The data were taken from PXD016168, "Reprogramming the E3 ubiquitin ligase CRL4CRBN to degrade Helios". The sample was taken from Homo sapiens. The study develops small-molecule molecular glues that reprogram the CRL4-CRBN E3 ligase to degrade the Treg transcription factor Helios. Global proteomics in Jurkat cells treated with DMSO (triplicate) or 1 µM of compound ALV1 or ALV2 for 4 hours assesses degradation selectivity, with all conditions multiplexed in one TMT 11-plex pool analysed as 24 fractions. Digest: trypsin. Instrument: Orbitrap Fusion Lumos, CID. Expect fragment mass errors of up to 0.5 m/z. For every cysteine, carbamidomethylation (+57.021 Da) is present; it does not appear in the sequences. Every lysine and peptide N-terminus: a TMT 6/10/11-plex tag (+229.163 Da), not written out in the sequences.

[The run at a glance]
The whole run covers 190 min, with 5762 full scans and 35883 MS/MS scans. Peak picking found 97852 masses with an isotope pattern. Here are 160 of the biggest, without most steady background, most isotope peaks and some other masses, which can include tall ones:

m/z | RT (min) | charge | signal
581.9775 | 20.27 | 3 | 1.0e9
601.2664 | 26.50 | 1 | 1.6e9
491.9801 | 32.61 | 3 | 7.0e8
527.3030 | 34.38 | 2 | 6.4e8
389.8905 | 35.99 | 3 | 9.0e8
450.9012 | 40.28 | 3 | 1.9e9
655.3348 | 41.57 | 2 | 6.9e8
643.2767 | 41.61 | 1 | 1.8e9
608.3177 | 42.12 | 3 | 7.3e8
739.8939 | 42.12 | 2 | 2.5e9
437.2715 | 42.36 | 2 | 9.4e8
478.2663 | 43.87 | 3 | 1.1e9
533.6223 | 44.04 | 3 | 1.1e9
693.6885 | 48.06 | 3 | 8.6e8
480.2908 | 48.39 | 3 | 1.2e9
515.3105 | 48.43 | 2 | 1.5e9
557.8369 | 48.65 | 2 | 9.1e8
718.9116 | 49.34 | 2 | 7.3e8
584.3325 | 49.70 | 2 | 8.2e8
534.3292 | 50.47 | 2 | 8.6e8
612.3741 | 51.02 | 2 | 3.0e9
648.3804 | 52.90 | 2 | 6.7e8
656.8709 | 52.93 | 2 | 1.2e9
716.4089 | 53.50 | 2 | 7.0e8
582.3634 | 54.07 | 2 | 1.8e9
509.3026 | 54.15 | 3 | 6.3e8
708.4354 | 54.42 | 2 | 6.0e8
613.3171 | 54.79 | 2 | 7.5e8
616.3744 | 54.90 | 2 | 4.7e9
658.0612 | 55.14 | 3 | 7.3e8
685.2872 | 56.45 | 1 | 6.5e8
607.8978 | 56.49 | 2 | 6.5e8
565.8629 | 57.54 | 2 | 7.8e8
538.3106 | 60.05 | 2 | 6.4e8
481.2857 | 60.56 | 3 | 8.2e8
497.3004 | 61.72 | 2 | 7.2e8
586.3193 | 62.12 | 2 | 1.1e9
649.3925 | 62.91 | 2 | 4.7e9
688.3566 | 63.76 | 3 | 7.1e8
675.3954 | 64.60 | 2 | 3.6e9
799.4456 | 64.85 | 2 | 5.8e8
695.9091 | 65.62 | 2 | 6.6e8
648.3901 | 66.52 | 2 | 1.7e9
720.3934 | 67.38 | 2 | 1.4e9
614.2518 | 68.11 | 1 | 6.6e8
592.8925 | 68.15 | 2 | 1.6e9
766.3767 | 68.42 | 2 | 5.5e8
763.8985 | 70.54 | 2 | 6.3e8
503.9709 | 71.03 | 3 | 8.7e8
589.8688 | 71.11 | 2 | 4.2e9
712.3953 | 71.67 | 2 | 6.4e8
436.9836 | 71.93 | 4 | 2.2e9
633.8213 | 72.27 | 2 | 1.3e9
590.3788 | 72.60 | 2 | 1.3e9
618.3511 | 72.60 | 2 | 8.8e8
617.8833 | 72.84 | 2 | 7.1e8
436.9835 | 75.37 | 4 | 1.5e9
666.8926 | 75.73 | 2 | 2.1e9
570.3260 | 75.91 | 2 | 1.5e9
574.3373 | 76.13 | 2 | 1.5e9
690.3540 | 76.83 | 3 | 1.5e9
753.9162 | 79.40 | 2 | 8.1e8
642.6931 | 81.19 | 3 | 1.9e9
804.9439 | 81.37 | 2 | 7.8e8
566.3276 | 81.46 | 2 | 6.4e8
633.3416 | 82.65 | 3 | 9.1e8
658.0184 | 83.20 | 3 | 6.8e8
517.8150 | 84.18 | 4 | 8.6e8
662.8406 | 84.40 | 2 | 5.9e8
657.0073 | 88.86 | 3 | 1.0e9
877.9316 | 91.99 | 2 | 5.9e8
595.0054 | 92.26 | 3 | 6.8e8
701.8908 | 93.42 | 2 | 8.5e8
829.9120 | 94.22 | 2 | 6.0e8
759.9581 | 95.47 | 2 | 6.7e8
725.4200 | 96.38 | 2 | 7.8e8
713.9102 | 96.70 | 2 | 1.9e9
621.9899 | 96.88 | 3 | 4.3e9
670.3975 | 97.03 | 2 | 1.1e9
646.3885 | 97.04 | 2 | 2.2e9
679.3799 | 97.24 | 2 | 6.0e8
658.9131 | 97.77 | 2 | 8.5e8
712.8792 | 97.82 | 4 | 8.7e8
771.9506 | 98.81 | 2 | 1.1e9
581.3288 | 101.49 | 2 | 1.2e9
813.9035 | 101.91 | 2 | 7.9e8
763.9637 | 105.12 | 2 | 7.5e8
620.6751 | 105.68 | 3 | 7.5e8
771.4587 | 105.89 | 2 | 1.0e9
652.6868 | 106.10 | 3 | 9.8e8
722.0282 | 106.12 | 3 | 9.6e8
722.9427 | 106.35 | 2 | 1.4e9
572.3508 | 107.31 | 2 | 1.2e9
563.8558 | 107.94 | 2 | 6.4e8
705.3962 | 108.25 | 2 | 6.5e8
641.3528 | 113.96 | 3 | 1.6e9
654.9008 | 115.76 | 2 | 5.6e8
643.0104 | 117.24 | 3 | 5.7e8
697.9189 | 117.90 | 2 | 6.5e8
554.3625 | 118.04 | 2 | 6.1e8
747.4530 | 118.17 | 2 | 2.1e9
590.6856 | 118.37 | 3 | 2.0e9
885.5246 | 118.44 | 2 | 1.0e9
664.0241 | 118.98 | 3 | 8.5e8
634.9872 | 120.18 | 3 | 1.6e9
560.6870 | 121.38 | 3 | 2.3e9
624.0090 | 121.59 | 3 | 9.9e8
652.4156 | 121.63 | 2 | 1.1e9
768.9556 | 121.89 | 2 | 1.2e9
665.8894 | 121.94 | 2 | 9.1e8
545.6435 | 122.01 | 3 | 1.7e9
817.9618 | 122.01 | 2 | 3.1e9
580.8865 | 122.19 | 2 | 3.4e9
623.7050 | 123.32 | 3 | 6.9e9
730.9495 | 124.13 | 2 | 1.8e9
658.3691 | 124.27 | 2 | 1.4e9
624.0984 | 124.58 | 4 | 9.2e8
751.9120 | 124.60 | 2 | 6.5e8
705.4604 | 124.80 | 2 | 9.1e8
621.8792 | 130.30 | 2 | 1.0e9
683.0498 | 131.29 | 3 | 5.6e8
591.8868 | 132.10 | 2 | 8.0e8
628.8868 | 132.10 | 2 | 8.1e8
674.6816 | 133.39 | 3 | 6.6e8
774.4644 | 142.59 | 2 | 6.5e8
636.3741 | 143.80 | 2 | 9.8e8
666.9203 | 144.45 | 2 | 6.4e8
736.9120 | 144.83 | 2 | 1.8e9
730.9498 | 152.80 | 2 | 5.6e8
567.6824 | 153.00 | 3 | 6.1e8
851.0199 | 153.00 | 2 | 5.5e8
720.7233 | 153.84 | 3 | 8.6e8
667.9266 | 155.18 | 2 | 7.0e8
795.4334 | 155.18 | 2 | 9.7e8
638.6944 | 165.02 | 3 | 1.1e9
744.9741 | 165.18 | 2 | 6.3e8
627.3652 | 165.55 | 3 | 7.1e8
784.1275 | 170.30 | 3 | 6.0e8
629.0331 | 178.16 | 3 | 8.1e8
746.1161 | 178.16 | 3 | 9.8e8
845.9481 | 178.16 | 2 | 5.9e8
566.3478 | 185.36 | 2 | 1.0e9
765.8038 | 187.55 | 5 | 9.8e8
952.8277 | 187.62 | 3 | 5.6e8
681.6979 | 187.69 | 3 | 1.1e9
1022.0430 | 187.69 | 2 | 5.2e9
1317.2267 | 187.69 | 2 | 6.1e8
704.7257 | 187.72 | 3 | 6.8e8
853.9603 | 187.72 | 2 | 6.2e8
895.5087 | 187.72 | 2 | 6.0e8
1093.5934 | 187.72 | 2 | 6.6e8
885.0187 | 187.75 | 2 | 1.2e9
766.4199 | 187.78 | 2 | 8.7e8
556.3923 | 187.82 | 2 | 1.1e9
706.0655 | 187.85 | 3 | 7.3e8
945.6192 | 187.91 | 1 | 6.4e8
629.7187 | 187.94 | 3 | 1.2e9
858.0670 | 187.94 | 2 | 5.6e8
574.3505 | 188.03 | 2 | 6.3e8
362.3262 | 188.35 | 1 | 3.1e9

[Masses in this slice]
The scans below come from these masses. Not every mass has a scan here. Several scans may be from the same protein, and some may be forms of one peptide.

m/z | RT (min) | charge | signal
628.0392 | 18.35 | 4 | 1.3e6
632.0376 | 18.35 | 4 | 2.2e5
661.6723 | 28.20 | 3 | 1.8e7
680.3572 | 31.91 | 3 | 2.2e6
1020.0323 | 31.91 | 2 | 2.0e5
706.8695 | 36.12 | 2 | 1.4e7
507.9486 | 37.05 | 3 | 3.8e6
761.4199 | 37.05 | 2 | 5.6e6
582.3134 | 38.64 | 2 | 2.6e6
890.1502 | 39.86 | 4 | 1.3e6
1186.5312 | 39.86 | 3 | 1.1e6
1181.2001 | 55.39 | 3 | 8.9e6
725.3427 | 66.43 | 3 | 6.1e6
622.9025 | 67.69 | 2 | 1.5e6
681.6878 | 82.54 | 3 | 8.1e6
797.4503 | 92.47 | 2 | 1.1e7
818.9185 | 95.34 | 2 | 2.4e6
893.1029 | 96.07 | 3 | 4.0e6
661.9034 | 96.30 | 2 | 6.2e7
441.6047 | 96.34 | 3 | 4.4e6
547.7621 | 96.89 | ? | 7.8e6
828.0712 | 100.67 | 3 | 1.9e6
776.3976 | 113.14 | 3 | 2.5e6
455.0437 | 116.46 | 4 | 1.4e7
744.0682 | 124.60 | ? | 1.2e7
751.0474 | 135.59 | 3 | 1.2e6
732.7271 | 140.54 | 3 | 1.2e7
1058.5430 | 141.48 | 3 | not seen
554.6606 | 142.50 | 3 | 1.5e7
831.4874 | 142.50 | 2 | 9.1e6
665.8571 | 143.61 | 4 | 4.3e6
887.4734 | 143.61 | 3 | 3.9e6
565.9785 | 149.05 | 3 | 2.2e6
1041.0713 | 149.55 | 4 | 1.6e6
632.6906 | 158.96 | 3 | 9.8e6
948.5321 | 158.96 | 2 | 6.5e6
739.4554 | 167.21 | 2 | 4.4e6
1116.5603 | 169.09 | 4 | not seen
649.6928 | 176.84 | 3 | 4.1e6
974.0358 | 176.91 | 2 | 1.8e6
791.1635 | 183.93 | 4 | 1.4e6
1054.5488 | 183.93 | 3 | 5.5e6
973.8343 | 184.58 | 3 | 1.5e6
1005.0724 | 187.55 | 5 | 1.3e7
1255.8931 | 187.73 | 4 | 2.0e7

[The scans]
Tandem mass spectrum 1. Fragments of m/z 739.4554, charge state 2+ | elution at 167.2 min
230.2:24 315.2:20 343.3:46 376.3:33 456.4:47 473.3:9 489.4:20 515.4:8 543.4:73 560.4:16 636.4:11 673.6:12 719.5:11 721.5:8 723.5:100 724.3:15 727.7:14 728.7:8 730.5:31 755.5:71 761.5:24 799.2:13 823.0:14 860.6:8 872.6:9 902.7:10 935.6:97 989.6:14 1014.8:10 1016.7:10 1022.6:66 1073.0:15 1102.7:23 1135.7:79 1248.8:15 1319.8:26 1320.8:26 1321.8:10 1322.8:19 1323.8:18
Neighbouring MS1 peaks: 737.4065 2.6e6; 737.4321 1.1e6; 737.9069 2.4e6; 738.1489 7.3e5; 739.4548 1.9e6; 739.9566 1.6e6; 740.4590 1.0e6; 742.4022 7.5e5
Fragment assignments: 315.2 = a1; 343.3 = b1; 376.3 = y1; 456.4 = b2; 489.4 = y2; 515.4 = a3; 543.4 = b3; 636.4 = y3; 723.5 = y4; 724.3 = y4 iso1; 730.5 = precursor-H2O 2+; 755.5 = b5; 935.6 = y6; 989.6 = b7; 1022.6 = y7; 1102.7 = b8; 1135.7 = y8
Candidate: ILSPDSFIK (almost certain)

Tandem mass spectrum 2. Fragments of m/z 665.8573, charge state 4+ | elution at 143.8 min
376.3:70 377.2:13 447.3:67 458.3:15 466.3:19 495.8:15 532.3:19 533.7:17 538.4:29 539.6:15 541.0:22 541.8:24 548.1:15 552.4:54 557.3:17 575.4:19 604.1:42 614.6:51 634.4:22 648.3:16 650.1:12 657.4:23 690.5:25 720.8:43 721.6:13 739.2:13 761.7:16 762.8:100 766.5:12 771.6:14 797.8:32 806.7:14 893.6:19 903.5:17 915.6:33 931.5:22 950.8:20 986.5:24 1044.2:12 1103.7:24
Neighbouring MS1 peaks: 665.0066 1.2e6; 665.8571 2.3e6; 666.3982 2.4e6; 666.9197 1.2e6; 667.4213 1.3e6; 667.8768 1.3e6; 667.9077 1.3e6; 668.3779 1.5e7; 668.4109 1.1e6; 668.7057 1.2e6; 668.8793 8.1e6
Fragment assignments: 376.3 = y1; 377.2 = y1 iso1; 447.3 = y2; 541.0 = b7 2+; 557.3 = y3-H2O; 575.4 = y3; 614.6 = b8 2+; 690.5 = y4; 720.8 = b10 2+; 761.7 = y5; 806.7 = b12 2+; 950.8 = b15 2+; 986.5 = b16 2+
Candidate: HQVMINQFVLTAGCAADQAK (almost certain)

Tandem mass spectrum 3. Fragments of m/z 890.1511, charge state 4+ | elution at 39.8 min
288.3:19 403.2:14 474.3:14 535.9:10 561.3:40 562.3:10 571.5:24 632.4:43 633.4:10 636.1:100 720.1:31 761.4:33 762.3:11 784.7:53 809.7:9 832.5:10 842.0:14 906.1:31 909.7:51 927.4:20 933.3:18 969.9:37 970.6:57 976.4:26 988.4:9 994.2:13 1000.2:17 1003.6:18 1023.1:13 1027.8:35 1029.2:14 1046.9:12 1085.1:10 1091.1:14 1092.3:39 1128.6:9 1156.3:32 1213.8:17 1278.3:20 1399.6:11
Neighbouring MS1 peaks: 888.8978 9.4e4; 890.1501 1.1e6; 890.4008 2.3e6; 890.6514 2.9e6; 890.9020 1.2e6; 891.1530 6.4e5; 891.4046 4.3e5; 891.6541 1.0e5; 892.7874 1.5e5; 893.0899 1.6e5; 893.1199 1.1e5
Fragment assignments: 288.3 = y2; 403.2 = y3; 474.3 = y4; 535.9 = b8 2+; 561.3 = y5; 562.3 = y5 iso1; 571.5 = b9 2+; 632.4 = y6; 633.4 = y6 iso1; 636.1 = b10 2+; 720.1 = b12 2+; 761.4 = y7; 762.3 = y7 iso1; 784.7 = b13 2+; 832.5 = y8; 906.1 = b15 2+; 969.9 = b16 2+; 1003.6 = y10; 1027.8 = b17 2+; 1092.3 = b18 2+; 1156.3 = b19 2+; 1213.8 = b20 2+; 1278.3 = b21 2+
Candidate: TAM[+15.9949]STPHVAEPAENEQDEQDENGAEASADLR (almost certain)

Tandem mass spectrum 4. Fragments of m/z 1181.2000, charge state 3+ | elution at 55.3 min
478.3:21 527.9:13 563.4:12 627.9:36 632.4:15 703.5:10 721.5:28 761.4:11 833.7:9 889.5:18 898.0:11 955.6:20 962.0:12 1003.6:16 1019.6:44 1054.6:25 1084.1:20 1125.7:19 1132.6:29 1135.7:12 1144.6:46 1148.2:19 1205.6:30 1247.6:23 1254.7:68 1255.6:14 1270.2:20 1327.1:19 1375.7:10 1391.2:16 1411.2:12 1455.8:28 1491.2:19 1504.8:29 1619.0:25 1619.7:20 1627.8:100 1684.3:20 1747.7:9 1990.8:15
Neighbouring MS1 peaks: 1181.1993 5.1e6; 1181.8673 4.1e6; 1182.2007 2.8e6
Against scan 3, the neutral mass is about 16.00 Da lighter. The peaks in common include that scan's y6, y7 and y10. Shifted by that mass, divided by the ion's charge: that scan's b8 2+ to 527.9, b9 2+ to 563.4, b10 2+ to 627.9, b15 2+ to 898.0, b16 2+ to 962.0.
Fragment assignments: 478.3 = b7 2+; 527.9 = b8 2+; 563.4 = b9 2+; 627.9 = b10 2+; 632.4 = y6; 703.5 = b5-H2O; 721.5 = b5; 761.4 = y7; 833.7 = b14 2+; 889.5 = y9; 898.0 = b15 2+; 955.6 = b7; 962.0 = b16 2+; 1003.6 = y10; 1019.6 = b17 2+; 1054.6 = b8; 1084.1 = b18 2+; 1125.7 = b9; 1132.6 = y11; 1135.7 = y21-H2O 2+; 1144.6 = y21 2+; 1148.2 = b19 2+; 1205.6 = b20 2+; 1247.6 = y12; 1254.7 = b10; 1255.6 = b10 iso1; 1270.2 = b21 2+; 1327.1 = b22 2+; 1375.7 = y13; 1391.2 = b24 2+; 1411.2 = y26 2+; 1455.8 = b25 2+; 1491.2 = b26 2+; 1504.8 = y14; 1619.0 = b29-H2O 2+; 1627.8 = b29 2+; 1684.3 = b30 2+; 1747.7 = y16; 1990.8 = y18
Candidate: TAMSTPHVAEPAENEQDEQDENGAEASADLR (almost certain)

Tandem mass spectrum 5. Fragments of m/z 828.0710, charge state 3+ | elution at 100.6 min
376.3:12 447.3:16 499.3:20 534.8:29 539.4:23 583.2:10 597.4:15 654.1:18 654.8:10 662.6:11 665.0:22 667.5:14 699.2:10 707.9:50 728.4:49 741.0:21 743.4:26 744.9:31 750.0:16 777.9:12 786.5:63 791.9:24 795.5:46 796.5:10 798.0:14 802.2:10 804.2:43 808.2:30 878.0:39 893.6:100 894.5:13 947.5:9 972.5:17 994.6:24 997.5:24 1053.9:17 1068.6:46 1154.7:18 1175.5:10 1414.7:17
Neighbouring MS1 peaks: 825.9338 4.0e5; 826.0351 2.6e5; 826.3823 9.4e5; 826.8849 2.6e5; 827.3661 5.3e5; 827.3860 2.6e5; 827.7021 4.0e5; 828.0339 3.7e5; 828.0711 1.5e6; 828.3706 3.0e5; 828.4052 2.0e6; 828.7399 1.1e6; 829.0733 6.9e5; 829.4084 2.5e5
Fragment assignments: 376.3 = y1; 447.3 = y5 2+; 499.3 = b7 2+; 534.8 = b8 2+; 539.4 = y2; 583.2 = b9 2+; 597.4 = b3; 665.0 = b10 2+; 667.5 = y3; 707.9 = y9 2+; 728.4 = b4; 743.4 = y10 2+; 744.9 = b11 2+; 786.5 = b12-H2O 2+; 791.9 = y11-H2O 2+; 795.5 = b12 2+; 878.0 = y13 2+; 893.6 = y5; 894.5 = y5 iso1; 972.5 = b15 2+; 994.6 = y6; 997.5 = b7; 1053.9 = b16 2+; 1068.6 = b8; 1154.7 = y7; 1414.7 = y9
Candidate: MVHMPGDAPYCTPEQYK (almost certain)

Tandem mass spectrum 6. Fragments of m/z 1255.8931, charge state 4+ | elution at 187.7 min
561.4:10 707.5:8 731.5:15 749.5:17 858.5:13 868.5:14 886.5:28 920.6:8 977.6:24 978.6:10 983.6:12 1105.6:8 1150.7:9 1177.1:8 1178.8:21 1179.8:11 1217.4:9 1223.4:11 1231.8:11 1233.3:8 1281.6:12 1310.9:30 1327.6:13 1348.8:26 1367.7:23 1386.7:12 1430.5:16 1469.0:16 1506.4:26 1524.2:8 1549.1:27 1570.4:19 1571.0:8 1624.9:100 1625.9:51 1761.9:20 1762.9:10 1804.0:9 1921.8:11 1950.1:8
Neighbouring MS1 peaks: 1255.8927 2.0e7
Fragment assignments: 920.6 = y6; 977.6 = y7; 978.6 = y7 iso1; 1150.7 = a9 or b28 3+; 1178.8 = b9; 1179.8 = b9 iso1; 1217.4 = b21-H2O 2+; 1281.6 = y31 3+; 1310.9 = b32 3+; 1327.6 = b23 2+; 1348.8 = b33 3+; 1367.7 = b34 3+; 1386.7 = b35 3+; 1430.5 = b36 3+; 1506.4 = b38 3+; 1549.1 = b39 3+; 1571.0 = y12 or y24-H2O 2+; 1921.8 = y31 2+
Candidate: HSNALVDVLPPEADSSIMMLTSDQKPDVMYADIGGMDIQK isolated at M+1 (about even)

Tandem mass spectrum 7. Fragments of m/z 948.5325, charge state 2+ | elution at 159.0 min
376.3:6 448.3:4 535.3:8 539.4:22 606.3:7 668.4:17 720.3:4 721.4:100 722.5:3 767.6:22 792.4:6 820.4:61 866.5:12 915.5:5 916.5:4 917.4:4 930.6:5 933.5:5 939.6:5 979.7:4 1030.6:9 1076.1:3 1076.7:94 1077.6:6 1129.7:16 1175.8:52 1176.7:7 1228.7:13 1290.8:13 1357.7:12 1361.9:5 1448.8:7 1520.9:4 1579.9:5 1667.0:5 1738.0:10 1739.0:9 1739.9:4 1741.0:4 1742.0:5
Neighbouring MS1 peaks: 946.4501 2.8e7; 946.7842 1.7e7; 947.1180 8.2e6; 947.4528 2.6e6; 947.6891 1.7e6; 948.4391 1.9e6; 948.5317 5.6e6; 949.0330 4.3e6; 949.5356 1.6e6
Fragment assignments: 376.3 = y1; 448.3 = b2; 535.3 = b3; 539.4 = y2; 606.3 = b4; 668.4 = y3; 721.4 = b5; 722.5 = b5 iso1; 767.6 = y4; 792.4 = a6; 820.4 = b6; 866.5 = y5; 917.4 = b7; 939.6 = precursor-H2O 2+; 979.7 = y6; 1030.6 = b8; 1076.7 = y7; 1077.6 = y7 iso1; 1129.7 = b9; 1175.8 = y8; 1176.7 = y8 iso1; 1228.7 = b10; 1290.8 = y9; 1357.7 = b11; 1361.9 = y10; 1448.8 = y11; 1520.9 = b12; 1579.9 = y12
Candidate: SMSADVPLVVEYK (almost certain)

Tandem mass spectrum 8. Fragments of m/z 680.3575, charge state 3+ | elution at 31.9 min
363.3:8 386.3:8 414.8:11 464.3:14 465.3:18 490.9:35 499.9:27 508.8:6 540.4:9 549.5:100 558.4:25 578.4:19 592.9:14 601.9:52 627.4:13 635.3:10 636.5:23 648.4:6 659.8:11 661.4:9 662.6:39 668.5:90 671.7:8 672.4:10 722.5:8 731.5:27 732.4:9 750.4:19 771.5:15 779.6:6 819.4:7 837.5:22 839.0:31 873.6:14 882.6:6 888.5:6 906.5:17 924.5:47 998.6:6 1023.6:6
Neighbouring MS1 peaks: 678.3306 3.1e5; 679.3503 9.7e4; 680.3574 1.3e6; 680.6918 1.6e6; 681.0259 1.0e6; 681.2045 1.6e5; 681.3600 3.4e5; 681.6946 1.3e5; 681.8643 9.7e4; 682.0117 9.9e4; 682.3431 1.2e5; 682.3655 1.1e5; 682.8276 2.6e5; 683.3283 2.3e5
Fragment assignments: 363.3 = y3; 386.3 = b6 2+; 414.8 = b7 2+; 464.3 = y4; 465.3 = b8 2+; 499.9 = b9-H2O 2+; 508.8 = b9 2+; 549.5 = b10-H2O 2+; 558.4 = b10 2+; 578.4 = y5; 592.9 = b11-H2O 2+; 601.9 = b11 2+; 636.5 = b12-H2O 2+; 661.4 = y6-H2O; 672.4 = b5; 722.5 = b14-H2O 2+; 731.5 = b14 2+; 750.4 = y7; 771.5 = b6; 779.6 = b15-H2O 2+; 837.5 = y8; 839.0 = b16 2+; 873.6 = b17-H2O 2+; 882.6 = b17 2+; 906.5 = y9-H2O; 924.5 = y9; 998.6 = b9-H2O; 1023.6 = y10
Candidate: TAAAQVGTSVSSATNTSTR (almost certain)

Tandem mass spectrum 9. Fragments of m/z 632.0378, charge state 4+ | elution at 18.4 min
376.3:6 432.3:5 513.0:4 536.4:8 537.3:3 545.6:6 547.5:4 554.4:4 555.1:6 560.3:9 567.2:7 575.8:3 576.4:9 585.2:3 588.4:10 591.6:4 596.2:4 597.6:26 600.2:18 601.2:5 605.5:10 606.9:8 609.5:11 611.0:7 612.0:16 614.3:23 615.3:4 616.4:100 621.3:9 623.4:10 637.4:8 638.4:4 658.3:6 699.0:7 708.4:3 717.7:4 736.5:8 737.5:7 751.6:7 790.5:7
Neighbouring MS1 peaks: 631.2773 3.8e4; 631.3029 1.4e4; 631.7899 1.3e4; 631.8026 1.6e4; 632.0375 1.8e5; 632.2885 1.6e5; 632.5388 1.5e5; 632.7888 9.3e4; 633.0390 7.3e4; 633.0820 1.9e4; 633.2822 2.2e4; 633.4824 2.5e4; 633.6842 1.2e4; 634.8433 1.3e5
Fragment assignments: 376.3 = y1; 432.3 = b2; 536.4 = y2; 537.3 = y2 iso1; 597.6 = b13 3+; 606.9 = y13 3+; 609.5 = b9-H2O 2+; 637.4 = y3; 638.4 = y3 iso1; 708.4 = b4; 736.5 = y4; 790.5 = y11 2+
Candidate: SDM[+15.9949]ETHM[+15.9949]AAEHCQVTCK (almost certain)

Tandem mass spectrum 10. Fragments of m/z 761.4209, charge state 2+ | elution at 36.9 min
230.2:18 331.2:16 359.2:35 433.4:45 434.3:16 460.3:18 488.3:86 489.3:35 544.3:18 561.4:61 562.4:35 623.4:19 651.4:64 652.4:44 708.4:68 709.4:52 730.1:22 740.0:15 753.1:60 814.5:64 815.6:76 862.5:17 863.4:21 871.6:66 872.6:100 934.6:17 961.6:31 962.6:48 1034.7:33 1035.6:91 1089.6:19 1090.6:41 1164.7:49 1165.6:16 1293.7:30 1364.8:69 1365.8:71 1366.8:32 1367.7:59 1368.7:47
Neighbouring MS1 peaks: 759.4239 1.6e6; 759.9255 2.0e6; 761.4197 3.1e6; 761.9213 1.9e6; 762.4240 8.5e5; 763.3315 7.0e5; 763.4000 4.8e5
Fragment assignments: 331.2 = a1; 359.2 = b1; 433.4 = y2; 434.3 = y2 iso1; 460.3 = a2; 488.3 = b2; 489.3 = b2 iso1; 544.3 = y3-NH3; 561.4 = y3; 623.4 = a3; 651.4 = b3; 708.4 = b4; 814.5 = y6; 862.5 = b6; 871.6 = y7; 961.6 = b7; 1034.7 = y8; 1089.6 = b8
Candidate: EEYGPGVQGK (almost certain)

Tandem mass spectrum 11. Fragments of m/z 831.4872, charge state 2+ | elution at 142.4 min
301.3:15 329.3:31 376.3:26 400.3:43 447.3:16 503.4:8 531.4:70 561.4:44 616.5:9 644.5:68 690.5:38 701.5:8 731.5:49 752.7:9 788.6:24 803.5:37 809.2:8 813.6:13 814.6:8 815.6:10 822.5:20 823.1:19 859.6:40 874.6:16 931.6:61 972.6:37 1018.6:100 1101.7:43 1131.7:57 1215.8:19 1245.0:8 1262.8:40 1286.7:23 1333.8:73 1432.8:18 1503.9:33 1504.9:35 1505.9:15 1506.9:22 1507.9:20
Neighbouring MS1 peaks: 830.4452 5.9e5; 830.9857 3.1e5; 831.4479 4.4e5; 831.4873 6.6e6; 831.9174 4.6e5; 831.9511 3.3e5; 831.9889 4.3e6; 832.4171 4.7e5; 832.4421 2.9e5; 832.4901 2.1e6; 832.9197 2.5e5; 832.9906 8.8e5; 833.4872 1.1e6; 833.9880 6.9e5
Fragment assignments: 301.3 = a1; 329.3 = b1; 376.3 = y1; 400.3 = b2; 447.3 = y2; 503.4 = a3; 531.4 = b3; 561.4 = y3; 616.5 = a4; 644.5 = b4; 690.5 = y4; 731.5 = b5; 788.6 = b6; 803.5 = y5; 822.5 = precursor-H2O 2+; 859.6 = b7; 874.6 = y6; 931.6 = y7; 972.6 = b8; 1018.6 = y8; 1101.7 = b9; 1131.7 = y9; 1215.8 = b10; 1262.8 = y10; 1286.7 = b11; 1333.8 = y11
Candidate: VAMLSGALENAK (almost certain)

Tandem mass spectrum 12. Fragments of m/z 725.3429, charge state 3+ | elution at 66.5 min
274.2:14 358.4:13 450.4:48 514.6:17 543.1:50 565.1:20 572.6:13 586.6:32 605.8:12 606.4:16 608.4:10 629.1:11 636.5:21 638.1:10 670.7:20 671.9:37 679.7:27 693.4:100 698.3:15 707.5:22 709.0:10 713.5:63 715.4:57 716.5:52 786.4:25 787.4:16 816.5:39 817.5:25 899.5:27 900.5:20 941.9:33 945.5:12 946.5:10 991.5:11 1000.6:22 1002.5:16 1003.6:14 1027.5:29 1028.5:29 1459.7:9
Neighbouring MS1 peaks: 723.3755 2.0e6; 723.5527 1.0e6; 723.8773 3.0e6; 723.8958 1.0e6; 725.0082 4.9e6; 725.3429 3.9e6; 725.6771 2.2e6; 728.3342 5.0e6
Fragment assignments: 274.2 = y2; 358.4 = y6 2+; 450.4 = b5 2+; 543.1 = b7 2+; 565.1 = y11-H2O 2+; 586.6 = b8 2+; 605.8 = b9-H2O 2+; 629.1 = y12-H2O 2+; 638.1 = y12 2+; 679.7 = b10 2+; 715.4 = y6; 786.4 = b4; 787.4 = b4 iso1; 816.5 = y7; 817.5 = y7 iso1; 899.5 = b5; 900.5 = b5 iso1; 945.5 = y8; 1002.5 = y9; 1027.5 = b6
Candidate: M[+15.9949]MDYLQGSGETPQTDVR isolated at M+1 (highly likely)

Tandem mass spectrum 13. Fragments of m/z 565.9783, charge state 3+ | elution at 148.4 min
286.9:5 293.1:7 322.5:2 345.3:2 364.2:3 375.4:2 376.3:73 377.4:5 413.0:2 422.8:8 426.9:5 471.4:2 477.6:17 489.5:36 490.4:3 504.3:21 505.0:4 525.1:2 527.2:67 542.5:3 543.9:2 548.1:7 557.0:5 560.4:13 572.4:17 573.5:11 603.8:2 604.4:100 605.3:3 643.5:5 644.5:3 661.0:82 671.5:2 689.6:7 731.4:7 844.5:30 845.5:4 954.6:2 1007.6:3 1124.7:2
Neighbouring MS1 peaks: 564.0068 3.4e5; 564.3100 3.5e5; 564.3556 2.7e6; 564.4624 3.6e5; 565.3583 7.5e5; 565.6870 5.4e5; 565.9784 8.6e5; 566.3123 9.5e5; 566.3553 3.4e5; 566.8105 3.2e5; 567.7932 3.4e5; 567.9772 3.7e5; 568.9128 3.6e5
Fragment assignments: 345.3 = b1; 376.3 = y1; 377.4 = y1 iso1; 422.8 = b6 2+; 426.9 = y5 2+; 471.4 = y2-H2O; 489.5 = y2; 490.4 = y2 iso1; 504.3 = b7 2+; 527.2 = b3-H2O; 542.5 = y3-H2O; 560.4 = y3; 604.4 = b9 2+; 661.0 = b10 2+; 671.5 = y4-H2O; 689.6 = y4; 731.4 = b5; 844.5 = b6; 845.5 = b6 iso1; 1007.6 = b7
Candidate: DEADALYEALK (almost certain)

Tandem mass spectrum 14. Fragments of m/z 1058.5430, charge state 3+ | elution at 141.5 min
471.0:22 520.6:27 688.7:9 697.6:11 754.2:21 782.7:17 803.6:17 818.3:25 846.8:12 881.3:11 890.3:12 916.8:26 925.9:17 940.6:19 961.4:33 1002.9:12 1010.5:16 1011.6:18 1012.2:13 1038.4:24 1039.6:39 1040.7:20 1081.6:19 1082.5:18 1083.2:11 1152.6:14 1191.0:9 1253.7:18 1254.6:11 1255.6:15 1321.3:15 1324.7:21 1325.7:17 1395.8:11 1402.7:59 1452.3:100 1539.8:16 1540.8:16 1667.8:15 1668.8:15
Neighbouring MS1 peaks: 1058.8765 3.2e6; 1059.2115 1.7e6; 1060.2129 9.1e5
Fragment assignments: 471.0 = b8 2+; 520.6 = b9 2+; 697.6 = b13 2+; 754.2 = b14 2+; 782.7 = b15 2+; 803.6 = b7; 818.3 = b16 2+; 846.8 = b17 2+; 881.3 = b18-H2O 2+; 890.3 = b18 2+; 916.8 = b19-H2O 2+; 925.9 = b19 2+; 940.6 = b8; 961.4 = b20 2+; 1002.9 = b21-H2O 2+; 1010.5 = y8; 1011.6 = b21 2+; 1039.6 = b9; 1040.7 = b9 iso1; 1081.6 = y9; 1152.6 = y10; 1191.0 = b25 2+; 1253.7 = y11; 1254.6 = y11 iso1; 1255.6 = b26 2+; 1324.7 = y12; 1325.7 = y12 iso1; 1395.8 = y13; 1402.7 = b28 2+; 1539.8 = y15; 1540.8 = y15 iso1; 1667.8 = y17; 1668.8 = y17 iso1
Candidate: AASASSVHVPVSALGAGSAATAASEEMYVPR (almost certain)

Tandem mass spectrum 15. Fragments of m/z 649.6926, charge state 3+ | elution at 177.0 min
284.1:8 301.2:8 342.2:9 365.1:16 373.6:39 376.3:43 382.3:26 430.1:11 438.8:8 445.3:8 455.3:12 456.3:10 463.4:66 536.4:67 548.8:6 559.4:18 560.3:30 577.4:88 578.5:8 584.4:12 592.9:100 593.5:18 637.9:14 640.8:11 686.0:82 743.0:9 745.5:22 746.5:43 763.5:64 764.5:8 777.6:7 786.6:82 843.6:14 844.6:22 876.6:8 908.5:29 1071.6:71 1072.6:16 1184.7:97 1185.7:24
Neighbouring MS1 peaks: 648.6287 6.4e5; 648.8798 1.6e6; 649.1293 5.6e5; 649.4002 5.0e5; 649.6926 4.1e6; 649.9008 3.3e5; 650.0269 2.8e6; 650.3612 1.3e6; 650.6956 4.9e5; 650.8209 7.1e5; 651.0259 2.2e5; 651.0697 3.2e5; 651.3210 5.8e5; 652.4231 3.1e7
Fragment assignments: 376.3 = y1; 382.3 = y4 2+; 438.8 = y5 2+; 445.3 = y2-H2O; 463.4 = y2; 536.4 = b7 2+; 559.4 = y3-H2O; 560.3 = y3-NH3; 577.4 = y3; 578.5 = y3 iso1; 592.9 = b8 2+; 686.0 = b9 2+; 743.0 = b10 2+; 745.5 = b5; 746.5 = y10 2+; 763.5 = y4; 764.5 = y4 iso1; 777.6 = b11-H2O 2+; 786.6 = b11 2+; 876.6 = y5; 908.5 = b6; 1071.6 = b7; 1072.6 = b7 iso1; 1184.7 = b8; 1185.7 = b8 iso1
Candidate: LISSDYYIWNSK (almost certain)

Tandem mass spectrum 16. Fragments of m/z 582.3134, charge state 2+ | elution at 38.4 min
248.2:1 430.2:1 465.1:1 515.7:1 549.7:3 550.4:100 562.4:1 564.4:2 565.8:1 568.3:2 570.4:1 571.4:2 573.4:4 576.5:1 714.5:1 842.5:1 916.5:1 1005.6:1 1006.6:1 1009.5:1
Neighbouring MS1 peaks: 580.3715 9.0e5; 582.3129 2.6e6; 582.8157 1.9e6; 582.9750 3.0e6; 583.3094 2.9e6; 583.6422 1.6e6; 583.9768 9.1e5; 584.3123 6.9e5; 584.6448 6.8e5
Fragment assignments: 573.4 = precursor-H2O 2+; 714.5 = b5; 842.5 = b6
Candidate: GWAAVQM[+15.9949]R (highly likely)

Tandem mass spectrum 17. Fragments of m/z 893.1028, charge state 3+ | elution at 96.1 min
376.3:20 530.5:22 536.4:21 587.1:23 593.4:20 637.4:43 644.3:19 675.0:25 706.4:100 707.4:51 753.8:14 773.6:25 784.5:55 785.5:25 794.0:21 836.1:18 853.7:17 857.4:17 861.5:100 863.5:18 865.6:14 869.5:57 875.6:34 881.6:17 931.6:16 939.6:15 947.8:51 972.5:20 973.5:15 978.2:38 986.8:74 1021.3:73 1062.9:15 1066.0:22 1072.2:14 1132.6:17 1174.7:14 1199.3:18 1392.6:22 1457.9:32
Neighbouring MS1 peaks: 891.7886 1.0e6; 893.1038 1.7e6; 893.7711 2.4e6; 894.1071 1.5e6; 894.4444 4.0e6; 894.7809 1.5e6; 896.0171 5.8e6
Fragment assignments: 376.3 = y1; 530.5 = b7 2+; 536.4 = y2; 587.1 = b8 2+; 593.4 = b3; 637.4 = y3; 644.3 = b9 2+; 706.4 = b4; 707.4 = b4 iso1; 753.8 = y11 2+; 773.6 = b12 2+; 784.5 = y4; 853.7 = b13 2+; 931.6 = b6; 947.8 = b15 2+; 972.5 = y6; 973.5 = y6 iso1; 986.8 = y15 2+; 1021.3 = b16 2+; 1132.6 = y7
Candidate: PHEIPQQLNGSDCGMFTCK (almost certain)

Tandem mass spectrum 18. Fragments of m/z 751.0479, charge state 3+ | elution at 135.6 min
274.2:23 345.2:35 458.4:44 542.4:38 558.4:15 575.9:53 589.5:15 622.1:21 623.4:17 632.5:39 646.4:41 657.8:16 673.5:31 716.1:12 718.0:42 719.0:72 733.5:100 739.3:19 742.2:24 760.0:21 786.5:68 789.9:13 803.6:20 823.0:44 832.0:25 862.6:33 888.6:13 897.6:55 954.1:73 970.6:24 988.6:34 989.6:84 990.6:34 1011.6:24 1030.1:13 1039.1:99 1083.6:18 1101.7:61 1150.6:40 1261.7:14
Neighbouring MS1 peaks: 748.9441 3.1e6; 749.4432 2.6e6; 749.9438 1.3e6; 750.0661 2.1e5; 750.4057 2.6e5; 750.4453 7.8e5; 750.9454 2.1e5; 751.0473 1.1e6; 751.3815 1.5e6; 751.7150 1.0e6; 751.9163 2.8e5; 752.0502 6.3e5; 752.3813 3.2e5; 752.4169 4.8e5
Fragment assignments: 274.2 = y2; 345.2 = y3; 458.4 = y4; 542.4 = b9-H2O 2+; 558.4 = b4; 575.9 = y10 2+; 589.5 = y5; 623.4 = y11-H2O 2+; 632.5 = y11 2+; 646.4 = y6; 673.5 = b5; 733.5 = y7; 760.0 = b12 2+; 786.5 = b6; 789.9 = y14 2+; 803.6 = b13 2+; 823.0 = b14-H2O 2+; 832.0 = b14 2+; 862.6 = y8; 888.6 = b15-H2O 2+; 897.6 = b15 2+; 954.1 = b16 2+; 970.6 = b8-H2O; 988.6 = b8; 989.6 = b17 2+; 1030.1 = b18-H2O 2+; 1039.1 = b18 2+; 1083.6 = b9-H2O; 1101.7 = b9; 1150.6 = y10; 1261.7 = b10
Candidate: ISGADIN[+0.9840]SICQESGMLAVR (highly likely)

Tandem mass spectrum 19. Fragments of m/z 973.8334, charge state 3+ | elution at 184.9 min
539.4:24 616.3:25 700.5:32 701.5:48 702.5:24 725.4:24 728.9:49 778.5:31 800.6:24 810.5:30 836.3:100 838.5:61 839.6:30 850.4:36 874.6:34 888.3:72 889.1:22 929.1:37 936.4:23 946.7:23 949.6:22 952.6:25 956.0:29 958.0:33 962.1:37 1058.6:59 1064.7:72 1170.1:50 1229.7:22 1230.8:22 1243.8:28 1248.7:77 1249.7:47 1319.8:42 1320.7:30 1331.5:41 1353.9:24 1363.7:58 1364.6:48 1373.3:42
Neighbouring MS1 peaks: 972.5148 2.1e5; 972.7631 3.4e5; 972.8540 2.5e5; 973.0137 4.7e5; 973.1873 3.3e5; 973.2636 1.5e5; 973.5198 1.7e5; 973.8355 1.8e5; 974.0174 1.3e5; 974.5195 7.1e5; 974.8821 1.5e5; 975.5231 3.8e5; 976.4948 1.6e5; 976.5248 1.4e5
Fragment assignments: 725.4 = b5; 728.9 = b12 2+; 778.5 = b13 2+; 800.6 = y22 3+ or y14 2+; 810.5 = a6; 836.3 = b14 2+ or y15 2+; 838.5 = b6; 839.6 = b6 iso1; 929.1 = b16 2+; 936.4 = y17 2+; 1170.1 = b20 2+; 1230.8 = b10-H2O; 1243.8 = b21 2+; 1248.7 = b10; 1249.7 = b10 iso1; 1319.8 = b11; 1320.7 = b11 iso1; 1373.3 = b24 2+
Candidate: YGAFGLPITVAHVDGQ[+0.9840]THMLFGSDR (highly likely)

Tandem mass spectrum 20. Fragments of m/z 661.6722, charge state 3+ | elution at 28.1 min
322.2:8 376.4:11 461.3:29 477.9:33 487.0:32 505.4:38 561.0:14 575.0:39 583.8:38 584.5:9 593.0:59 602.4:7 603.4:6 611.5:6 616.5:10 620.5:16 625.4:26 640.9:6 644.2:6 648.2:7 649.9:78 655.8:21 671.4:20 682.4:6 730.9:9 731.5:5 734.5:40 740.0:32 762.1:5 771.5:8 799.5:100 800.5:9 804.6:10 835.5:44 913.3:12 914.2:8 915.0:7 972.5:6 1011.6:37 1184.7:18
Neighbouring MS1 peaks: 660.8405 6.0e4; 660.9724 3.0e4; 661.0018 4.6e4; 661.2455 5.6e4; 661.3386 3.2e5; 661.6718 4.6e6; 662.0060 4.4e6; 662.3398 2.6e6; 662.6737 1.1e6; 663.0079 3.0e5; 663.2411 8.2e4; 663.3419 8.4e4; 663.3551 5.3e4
Fragment assignments: 376.4 = y1; 461.3 = b2; 487.0 = y6 2+; 505.4 = y2; 575.0 = b8 2+; 593.0 = y8 2+; 602.4 = y3-H2O; 616.5 = b9-H2O 2+; 620.5 = y3; 625.4 = b9 2+; 655.8 = precursor-H2O 3+; 671.4 = b4; 682.4 = b10 2+; 730.9 = b11-H2O 2+; 734.5 = y4; 740.0 = b11 2+; 762.1 = y11 2+; 771.5 = a5; 799.5 = b5; 800.5 = b5 iso1; 804.6 = b12 2+; 835.5 = y5; 972.5 = y6; 1011.6 = b7; 1184.7 = y8
Candidate: ACPLQPDHTNDEK (almost certain)

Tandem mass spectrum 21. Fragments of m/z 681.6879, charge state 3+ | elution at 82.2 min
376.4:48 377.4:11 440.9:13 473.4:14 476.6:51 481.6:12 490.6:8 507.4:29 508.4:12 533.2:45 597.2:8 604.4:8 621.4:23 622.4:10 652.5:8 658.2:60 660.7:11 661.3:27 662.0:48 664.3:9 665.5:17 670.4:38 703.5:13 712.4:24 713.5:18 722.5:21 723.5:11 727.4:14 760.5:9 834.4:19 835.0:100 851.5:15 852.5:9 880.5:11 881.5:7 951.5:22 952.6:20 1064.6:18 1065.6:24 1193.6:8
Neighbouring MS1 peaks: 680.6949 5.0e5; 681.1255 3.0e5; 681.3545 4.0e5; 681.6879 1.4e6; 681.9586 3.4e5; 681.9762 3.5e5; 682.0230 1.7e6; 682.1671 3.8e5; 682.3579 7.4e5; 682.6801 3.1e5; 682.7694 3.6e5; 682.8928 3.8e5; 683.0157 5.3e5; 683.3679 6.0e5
Fragment assignments: 376.4 = y1; 377.4 = y1 iso1; 440.9 = b5 2+; 476.6 = b6 2+; 490.6 = y6 2+; 507.4 = y2; 508.4 = y2 iso1; 533.2 = b7 2+; 597.2 = b8 2+; 604.4 = y3-NH3; 621.4 = y3; 622.4 = y3 iso1; 652.5 = b9-H2O 2+; 661.3 = b9 2+; 722.5 = y4; 723.5 = y4 iso1; 851.5 = y5; 852.5 = y5 iso1; 880.5 = b5; 881.5 = b5 iso1; 951.5 = b6; 1064.6 = b7
Candidate: ETEYQALQETNMK (almost certain)

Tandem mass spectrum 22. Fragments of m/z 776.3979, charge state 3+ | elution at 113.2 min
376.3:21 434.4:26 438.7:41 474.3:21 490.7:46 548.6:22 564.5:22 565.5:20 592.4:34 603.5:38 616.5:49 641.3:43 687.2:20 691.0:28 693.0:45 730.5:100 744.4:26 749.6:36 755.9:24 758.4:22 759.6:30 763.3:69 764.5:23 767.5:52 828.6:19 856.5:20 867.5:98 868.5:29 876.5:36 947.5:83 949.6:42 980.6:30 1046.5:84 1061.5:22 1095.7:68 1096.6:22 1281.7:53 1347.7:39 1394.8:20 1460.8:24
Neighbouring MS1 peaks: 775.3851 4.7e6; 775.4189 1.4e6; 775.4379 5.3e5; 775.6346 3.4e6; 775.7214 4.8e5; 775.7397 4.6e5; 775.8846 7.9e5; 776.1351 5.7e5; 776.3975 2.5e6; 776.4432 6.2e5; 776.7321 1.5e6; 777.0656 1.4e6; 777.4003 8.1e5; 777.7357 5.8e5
Fragment assignments: 434.4 = y7 2+; 474.3 = b7 2+; 548.6 = y9 2+; 564.5 = a3; 592.4 = b3; 616.5 = y5; 641.3 = y10 2+; 691.0 = y11 2+; 730.5 = y6; 763.3 = b5; 856.5 = b13 2+; 867.5 = y7; 876.5 = b6; 947.5 = b7; 980.6 = y8; 1046.5 = b8; 1095.7 = y9; 1096.6 = y9 iso1; 1281.7 = y10; 1347.7 = b10; 1460.8 = b11
Candidate: CSDGNIAVWDLHNQTLVR (almost certain)

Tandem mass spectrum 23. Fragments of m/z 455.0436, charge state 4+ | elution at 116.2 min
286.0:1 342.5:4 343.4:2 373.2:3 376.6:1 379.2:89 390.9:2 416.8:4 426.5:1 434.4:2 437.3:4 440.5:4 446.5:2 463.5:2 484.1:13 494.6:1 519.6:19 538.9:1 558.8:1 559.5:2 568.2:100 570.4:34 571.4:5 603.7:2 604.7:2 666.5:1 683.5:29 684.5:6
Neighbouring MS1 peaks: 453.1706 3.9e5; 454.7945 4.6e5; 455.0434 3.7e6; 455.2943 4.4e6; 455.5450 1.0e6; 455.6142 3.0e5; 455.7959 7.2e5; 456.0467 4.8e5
Fragment assignments: 379.2 = y8 3+; 416.8 = y9 3+; 440.5 = y5 2+; 484.1 = y6 2+; 519.6 = y7 2+; 568.2 = y8 2+; 570.4 = b3; 571.4 = b3 iso1; 683.5 = b4; 684.5 = b4 iso1
Candidate: LLNLPASLRPHK (almost certain)

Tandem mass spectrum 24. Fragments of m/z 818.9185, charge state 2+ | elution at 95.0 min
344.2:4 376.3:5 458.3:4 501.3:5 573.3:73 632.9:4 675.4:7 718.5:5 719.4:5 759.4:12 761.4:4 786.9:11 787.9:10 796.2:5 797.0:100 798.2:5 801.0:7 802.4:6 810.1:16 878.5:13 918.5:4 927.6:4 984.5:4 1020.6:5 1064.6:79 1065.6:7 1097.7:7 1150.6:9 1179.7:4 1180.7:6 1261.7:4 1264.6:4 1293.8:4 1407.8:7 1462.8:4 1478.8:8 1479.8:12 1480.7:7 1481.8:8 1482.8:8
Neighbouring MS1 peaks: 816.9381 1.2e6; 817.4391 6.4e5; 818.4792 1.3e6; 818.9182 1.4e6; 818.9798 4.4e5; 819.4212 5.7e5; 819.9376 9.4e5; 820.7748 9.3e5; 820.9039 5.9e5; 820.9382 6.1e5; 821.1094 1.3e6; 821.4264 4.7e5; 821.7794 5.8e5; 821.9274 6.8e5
Fragment assignments: 344.2 = b2; 458.3 = b4; 573.3 = b5; 759.4 = b6; 810.1 = precursor-H2O 2+; 878.5 = y8; 927.6 = b8; 984.5 = b9; 1064.6 = y9; 1065.6 = y9 iso1; 1097.7 = b10; 1179.7 = y10; 1180.7 = b11-H2O; 1293.8 = y12; 1462.8 = b13
Candidate: GGGGDWPAGLTTYR (almost certain)

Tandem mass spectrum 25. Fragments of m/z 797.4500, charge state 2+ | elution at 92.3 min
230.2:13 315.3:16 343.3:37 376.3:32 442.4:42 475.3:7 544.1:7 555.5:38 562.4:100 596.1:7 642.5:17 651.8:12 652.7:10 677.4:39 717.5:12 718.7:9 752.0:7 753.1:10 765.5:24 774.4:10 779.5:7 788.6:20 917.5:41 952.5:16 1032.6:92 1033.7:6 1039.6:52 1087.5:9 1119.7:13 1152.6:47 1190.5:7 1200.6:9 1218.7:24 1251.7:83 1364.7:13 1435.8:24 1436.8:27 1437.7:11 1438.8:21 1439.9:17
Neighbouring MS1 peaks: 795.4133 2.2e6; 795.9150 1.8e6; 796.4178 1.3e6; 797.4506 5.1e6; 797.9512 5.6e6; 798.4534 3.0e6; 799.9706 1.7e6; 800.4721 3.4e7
Fragment assignments: 315.3 = a1; 343.3 = b1; 376.3 = y1; 442.4 = b2; 475.3 = y2; 555.5 = b3; 562.4 = y3; 642.5 = b4; 677.4 = y4; 774.4 = y5-H2O; 788.6 = precursor-H2O 2+; 917.5 = b6; 952.5 = y6; 1032.6 = b7; 1033.7 = b7 iso1; 1039.6 = y7; 1119.7 = b8; 1152.6 = y8; 1200.6 = b9-H2O; 1218.7 = b9; 1251.7 = y9
Candidate: IVLSCDDSVK (almost certain)

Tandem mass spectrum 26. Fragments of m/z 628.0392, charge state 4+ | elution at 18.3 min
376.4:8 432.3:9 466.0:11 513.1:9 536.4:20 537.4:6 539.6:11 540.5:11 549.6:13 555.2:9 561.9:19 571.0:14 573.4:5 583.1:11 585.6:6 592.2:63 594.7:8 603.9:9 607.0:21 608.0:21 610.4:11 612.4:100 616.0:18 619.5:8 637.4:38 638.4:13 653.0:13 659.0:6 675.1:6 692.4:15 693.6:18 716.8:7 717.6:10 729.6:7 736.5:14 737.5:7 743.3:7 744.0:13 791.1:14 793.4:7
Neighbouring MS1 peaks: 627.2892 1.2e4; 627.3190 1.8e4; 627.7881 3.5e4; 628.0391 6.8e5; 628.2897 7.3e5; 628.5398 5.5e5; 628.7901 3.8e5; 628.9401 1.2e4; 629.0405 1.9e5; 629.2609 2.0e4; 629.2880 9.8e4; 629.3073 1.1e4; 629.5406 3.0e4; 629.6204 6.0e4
Compared with scan 9, the neutral mass is about 15.99 Da lighter. Shared peaks include scan 9's b2, y1, y2, y3 and y4. Moved by the same mass, divided by the ion's charge: that scan's b4 to 692.4, b13 3+ to 592.2.
Fragment assignments: 376.4 = y1; 432.3 = b2; 466.0 = b6 2+; 536.4 = y2; 537.4 = y2 iso1; 592.2 = b13 3+; 610.4 = b9 2+; 619.5 = y3-H2O; 637.4 = y3; 638.4 = y3 iso1; 675.1 = b10 2+; 692.4 = b4; 716.8 = y10 2+; 736.5 = y4; 737.5 = y4 iso1; 743.3 = b11 2+; 793.4 = b5
Candidate: SDMETHM[+15.9949]AAEHCQVTCK (almost certain)

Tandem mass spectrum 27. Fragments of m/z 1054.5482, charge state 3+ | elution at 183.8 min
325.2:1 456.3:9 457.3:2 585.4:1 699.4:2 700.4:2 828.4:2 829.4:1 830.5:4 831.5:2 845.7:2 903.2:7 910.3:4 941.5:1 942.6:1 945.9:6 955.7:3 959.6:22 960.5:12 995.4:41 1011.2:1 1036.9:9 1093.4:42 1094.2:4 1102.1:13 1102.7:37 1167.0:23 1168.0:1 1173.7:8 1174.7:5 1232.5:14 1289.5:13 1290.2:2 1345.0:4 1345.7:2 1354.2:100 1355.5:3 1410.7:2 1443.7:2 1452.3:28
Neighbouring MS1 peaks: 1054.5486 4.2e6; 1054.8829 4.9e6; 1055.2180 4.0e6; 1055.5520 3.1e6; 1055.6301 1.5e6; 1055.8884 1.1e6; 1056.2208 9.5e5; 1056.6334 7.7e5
Fragment assignments: 456.3 = y4; 457.3 = y4 iso1; 585.4 = y5; 699.4 = y6; 830.5 = y7; 831.5 = y7 iso1; 910.3 = b12 2+; 945.9 = b13 2+; 959.6 = b7 or y8; 995.4 = b14 2+; 1036.9 = b15-H2O 2+; 1102.1 = y17 2+ or b16 2+; 1167.0 = b17 2+; 1173.7 = y10; 1174.7 = y10 iso1; 1232.5 = b18 2+; 1289.5 = b19 2+; 1354.2 = b20 2+
Candidate: LSQTSNVDKEEEAVTIEMNEPVQL (highly likely)

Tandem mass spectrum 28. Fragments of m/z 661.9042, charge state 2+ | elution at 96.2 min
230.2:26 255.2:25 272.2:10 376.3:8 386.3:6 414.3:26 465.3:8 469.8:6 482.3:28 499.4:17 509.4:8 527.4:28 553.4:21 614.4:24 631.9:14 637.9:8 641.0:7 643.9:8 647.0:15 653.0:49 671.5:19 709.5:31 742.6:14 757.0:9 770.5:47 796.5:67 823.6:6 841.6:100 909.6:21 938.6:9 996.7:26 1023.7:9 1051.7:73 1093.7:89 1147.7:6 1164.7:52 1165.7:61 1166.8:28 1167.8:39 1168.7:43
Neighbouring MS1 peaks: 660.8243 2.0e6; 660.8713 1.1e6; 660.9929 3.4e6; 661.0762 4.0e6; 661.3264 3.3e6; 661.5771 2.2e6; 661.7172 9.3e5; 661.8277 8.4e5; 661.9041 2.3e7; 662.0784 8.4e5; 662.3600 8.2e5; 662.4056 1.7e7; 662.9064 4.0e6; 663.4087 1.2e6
Fragment assignments: 255.2 = y2-NH3; 272.2 = y2; 386.3 = a2; 414.3 = b2; 465.3 = y4-NH3; 482.3 = y4; 499.4 = a3; 509.4 = b3-H2O; 527.4 = b3; 553.4 = y5; 614.4 = b4; 653.0 = precursor-H2O 2+; 671.5 = b5; 709.5 = y7; 742.6 = a6; 770.5 = b6; 796.5 = y8; 823.6 = b7-H2O; 841.6 = b7; 909.6 = y9; 938.6 = b8; 996.7 = y10; 1023.7 = a9; 1051.7 = b9
Candidate: PSLSGVAPLPR (almost certain)

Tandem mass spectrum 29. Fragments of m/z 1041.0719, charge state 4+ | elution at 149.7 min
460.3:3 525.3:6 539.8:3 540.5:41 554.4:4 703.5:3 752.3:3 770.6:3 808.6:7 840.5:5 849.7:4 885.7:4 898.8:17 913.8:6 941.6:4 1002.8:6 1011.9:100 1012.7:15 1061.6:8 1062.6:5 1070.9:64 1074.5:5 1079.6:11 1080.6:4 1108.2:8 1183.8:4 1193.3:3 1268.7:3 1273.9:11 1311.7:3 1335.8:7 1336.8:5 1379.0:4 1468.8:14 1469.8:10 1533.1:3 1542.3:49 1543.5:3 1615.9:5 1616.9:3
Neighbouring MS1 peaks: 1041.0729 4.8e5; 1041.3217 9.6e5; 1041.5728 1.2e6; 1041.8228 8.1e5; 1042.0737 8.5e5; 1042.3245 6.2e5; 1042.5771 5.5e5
Fragment assignments: 460.3 = b2; 540.5 = b8 2+; 703.5 = b12 2+; 770.6 = b5; 808.6 = b14 2+; 840.5 = y8; 885.7 = b16 2+; 898.8 = b23 3+; 941.6 = y9; 1011.9 = y17 2+; 1061.6 = b8-H2O or b20-H2O 2+; 1070.9 = b20 2+; 1079.6 = b8; 1080.6 = b8 iso1; 1108.2 = b29 3+; 1183.8 = y11; 1268.7 = y36 3+; 1273.9 = y23 2+; 1379.0 = y25 2+; 1468.8 = y14; 1469.8 = y14 iso1; 1542.3 = y29 2+; 1615.9 = b14; 1616.9 = b14 iso1
Candidate: ETPGRPPDPTGAPLPGPTGDPVKPTSLETPSAPLLSR (highly likely)

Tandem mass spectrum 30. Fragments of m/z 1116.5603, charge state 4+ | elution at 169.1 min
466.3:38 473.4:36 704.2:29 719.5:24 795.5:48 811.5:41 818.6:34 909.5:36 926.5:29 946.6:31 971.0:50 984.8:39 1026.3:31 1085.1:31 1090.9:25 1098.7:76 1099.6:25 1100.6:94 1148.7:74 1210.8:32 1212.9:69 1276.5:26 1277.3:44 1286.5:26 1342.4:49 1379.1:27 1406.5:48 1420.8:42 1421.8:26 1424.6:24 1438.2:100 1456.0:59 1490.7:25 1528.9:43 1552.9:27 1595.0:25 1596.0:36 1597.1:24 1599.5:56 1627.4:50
Fragment assignments: 466.3 = y4; 473.4 = b2; 704.2 = b11 2+; 719.5 = b4; 795.5 = y7; 818.6 = b5; 984.8 = b16 2+; 1085.1 = y29 3+; 1148.7 = b19 2+; 1210.8 = b9; 1212.9 = b20 2+; 1276.5 = b21 2+; 1342.4 = b22 2+; 1379.1 = y24 2+ or b35 3+; 1406.5 = b23 2+; 1456.0 = b24 2+; 1490.7 = b25-H2O 2+ or b25-NH3 2+; 1528.9 = y27 2+; 1552.9 = y14; 1599.5 = b27 2+
Candidate: ENVFVGPTHPVGQDNFTQVQQMQVSAEM[+15.9949]PLILTDHPGR isolated at M+1 (more likely than not)

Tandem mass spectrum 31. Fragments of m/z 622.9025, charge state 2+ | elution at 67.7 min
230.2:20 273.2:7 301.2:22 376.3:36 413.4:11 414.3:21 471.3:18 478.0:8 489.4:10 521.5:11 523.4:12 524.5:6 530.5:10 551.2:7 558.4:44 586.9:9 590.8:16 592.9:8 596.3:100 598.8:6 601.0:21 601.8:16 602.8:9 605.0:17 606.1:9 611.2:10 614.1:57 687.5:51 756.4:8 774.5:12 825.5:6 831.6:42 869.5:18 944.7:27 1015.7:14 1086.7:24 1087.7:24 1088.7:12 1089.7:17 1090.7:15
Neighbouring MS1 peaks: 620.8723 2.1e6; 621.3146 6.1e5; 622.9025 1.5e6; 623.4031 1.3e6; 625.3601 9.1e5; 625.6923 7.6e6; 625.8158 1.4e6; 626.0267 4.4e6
Fragment assignments: 273.2 = a1; 301.2 = b1; 376.3 = y1; 414.3 = b2; 471.3 = b3; 489.4 = y2; 558.4 = b4; 614.1 = precursor-H2O 2+; 687.5 = y4; 756.4 = b6; 774.5 = y5; 831.6 = y6; 869.5 = b7; 944.7 = y7
Candidate: ALGSPTLK (almost certain)

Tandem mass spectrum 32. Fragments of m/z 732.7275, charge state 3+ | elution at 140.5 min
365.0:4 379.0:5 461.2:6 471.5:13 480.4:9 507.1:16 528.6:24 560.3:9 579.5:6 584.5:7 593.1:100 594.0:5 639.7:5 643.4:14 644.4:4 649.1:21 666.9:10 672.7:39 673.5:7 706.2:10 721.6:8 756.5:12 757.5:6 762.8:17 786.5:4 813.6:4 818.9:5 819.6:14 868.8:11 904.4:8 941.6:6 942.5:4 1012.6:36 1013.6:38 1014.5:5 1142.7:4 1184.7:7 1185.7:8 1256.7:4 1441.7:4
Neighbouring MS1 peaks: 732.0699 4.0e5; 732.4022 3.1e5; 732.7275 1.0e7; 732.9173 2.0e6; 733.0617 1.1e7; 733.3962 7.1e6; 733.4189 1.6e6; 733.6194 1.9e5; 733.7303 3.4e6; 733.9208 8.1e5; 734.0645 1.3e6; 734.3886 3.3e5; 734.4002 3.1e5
Fragment assignments: 379.0 = b4 2+; 461.2 = y4; 471.5 = b6 2+; 480.4 = b2; 507.1 = y9 2+; 528.6 = b7 2+; 560.3 = y5; 593.1 = b8 2+; 643.4 = b3; 644.4 = b3 iso1; 649.1 = b15 3+; 672.7 = b16 3+; 673.5 = y6; 706.2 = b10 2+; 756.5 = b4; 757.5 = b4 iso1; 762.8 = b11 2+; 786.5 = y7; 813.6 = b5; 818.9 = b12 2+; 868.8 = b13 2+; 904.4 = b14 2+; 941.6 = b6; 942.5 = b6 iso1; 1012.6 = y9; 1184.7 = b8
Candidate: IHYIGQNEPELLVAHAY (almost certain)

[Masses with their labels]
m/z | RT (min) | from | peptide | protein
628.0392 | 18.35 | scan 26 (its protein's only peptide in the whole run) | SDMETHM[+15.9949]AAEHCQVTCK | TRAFD1 (rests on one peptide)
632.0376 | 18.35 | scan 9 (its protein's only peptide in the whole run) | SDM[+15.9949]ETHM[+15.9949]AAEHCQVTCK | TRAFD1 (rests on one peptide)
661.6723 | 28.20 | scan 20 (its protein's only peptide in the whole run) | ACPLQPDHTNDEK | PCLAF (rests on one peptide)
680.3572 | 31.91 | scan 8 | TAAAQVGTSVSSATNTSTR | HCFC1
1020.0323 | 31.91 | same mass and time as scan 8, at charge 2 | TAAAQVGTSVSSATNTSTR | HCFC1
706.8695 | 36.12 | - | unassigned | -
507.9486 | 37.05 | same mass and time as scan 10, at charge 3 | EEYGPGVQGK | POC5
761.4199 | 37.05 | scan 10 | EEYGPGVQGK | POC5
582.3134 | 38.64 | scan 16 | GWAAVQM[+15.9949]R | TRAPPC9
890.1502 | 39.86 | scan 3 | TAM[+15.9949]STPHVAEPAENEQDEQDENGAEASADLR | MSN
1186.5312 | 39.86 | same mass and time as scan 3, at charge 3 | TAM[+15.9949]STPHVAEPAENEQDEQDENGAEASADLR | MSN
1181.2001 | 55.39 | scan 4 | TAMSTPHVAEPAENEQDEQDENGAEASADLR | MSN
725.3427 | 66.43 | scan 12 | M[+15.9949]MDYLQGSGETPQTDVR isolated at M+1 | GANAB
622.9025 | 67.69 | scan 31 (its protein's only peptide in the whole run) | ALGSPTLK | FAM110B (rests on one peptide)
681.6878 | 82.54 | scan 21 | ETEYQALQETNMK | TRIP11
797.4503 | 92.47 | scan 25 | IVLSCDDSVK | TASOR2
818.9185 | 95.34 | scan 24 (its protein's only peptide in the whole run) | GGGGDWPAGLTTYR | TPCN2 (rests on one peptide)
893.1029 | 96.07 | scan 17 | PHEIPQQLNGSDCGMFTCK | SENP2
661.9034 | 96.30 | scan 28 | PSLSGVAPLPR | HCFC1
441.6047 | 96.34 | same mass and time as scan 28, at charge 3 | PSLSGVAPLPR | HCFC1
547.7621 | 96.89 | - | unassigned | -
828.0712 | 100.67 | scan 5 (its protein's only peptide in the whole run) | MVHMPGDAPYCTPEQYK | ASIC1 (rests on one peptide)
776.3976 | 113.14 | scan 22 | CSDGNIAVWDLHNQTLVR | TLE1 (or a close relative)
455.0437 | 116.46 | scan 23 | LLNLPASLRPHK | TRAPPC9
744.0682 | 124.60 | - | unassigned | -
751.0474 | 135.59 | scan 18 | ISGADIN[+0.9840]SICQESGMLAVR | PSMC4
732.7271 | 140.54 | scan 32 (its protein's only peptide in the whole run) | IHYIGQNEPELLVAHAY | HMOX2 (rests on one peptide)
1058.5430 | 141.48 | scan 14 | AASASSVHVPVSALGAGSAATAASEEMYVPR | POC5
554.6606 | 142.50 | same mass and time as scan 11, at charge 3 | VAMLSGALENAK | POC5
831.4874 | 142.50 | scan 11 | VAMLSGALENAK | POC5
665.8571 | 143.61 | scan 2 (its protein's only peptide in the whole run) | HQVMINQFVLTAGCAADQAK | UBALD1 (rests on one peptide)
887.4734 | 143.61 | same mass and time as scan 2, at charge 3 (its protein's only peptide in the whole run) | HQVMINQFVLTAGCAADQAK | UBALD1 (rests on one peptide)
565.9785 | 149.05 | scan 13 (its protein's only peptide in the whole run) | DEADALYEALK | APOL3 (rests on one peptide)
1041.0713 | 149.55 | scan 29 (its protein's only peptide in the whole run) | ETPGRPPDPTGAPLPGPTGDPVKPTSLETPSAPLLSR | PNPLA6 (rests on one peptide)
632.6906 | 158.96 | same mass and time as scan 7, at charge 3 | SMSADVPLVVEYK | PCNA
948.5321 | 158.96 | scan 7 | SMSADVPLVVEYK | PCNA
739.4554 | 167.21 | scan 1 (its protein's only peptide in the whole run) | ILSPDSFIK | ASPM (rests on one peptide)
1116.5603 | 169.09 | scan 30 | ENVFVGPTHPVGQDNFTQVQQMQVSAEM[+15.9949]PLILTDHPGR isolated at M+1 (uncertain) | TASOR2, if the peptide is right
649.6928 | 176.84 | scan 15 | LISSDYYIWNSK | AP5M1
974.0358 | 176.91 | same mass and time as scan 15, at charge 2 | LISSDYYIWNSK | AP5M1
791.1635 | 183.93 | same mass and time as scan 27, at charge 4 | LSQTSNVDKEEEAVTIEMNEPVQL | PCNA
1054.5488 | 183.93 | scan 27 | LSQTSNVDKEEEAVTIEMNEPVQL | PCNA
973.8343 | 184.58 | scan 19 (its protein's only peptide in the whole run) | YGAFGLPITVAHVDGQ[+0.9840]THMLFGSDR | GSTK1 (rests on one peptide)
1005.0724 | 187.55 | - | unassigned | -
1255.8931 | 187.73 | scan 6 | HSNALVDVLPPEADSSIMMLTSDQKPDVMYADIGGMDIQK isolated at M+1 (uncertain) | PSMC4, if the peptide is right

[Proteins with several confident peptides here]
- Scans 7 and 27: 2 peptides of Proliferating cell nuclear antigen (PCNA, P12004). These scans cover residues 182-205 and 228-240 of its 261 residues.
- Scans 8 and 28: 2 peptides of Host cell factor 1 (HCFC1, P51610). These scans cover residues 245-255 and 612-630 of its 2035 residues.
- Scans 10, 11 and 14: 3 peptides of Centrosomal protein POC5 (POC5, Q8NA72). These scans cover residues 323-334, 386-395 and 443-473 of its 575 residues.
- Scans 16 and 23: 2 peptides of Trafficking protein particle complex subunit 9 (TRAPPC9, Q96Q05). These scans cover residues 455-462 and 545-556 of its 1148 residues.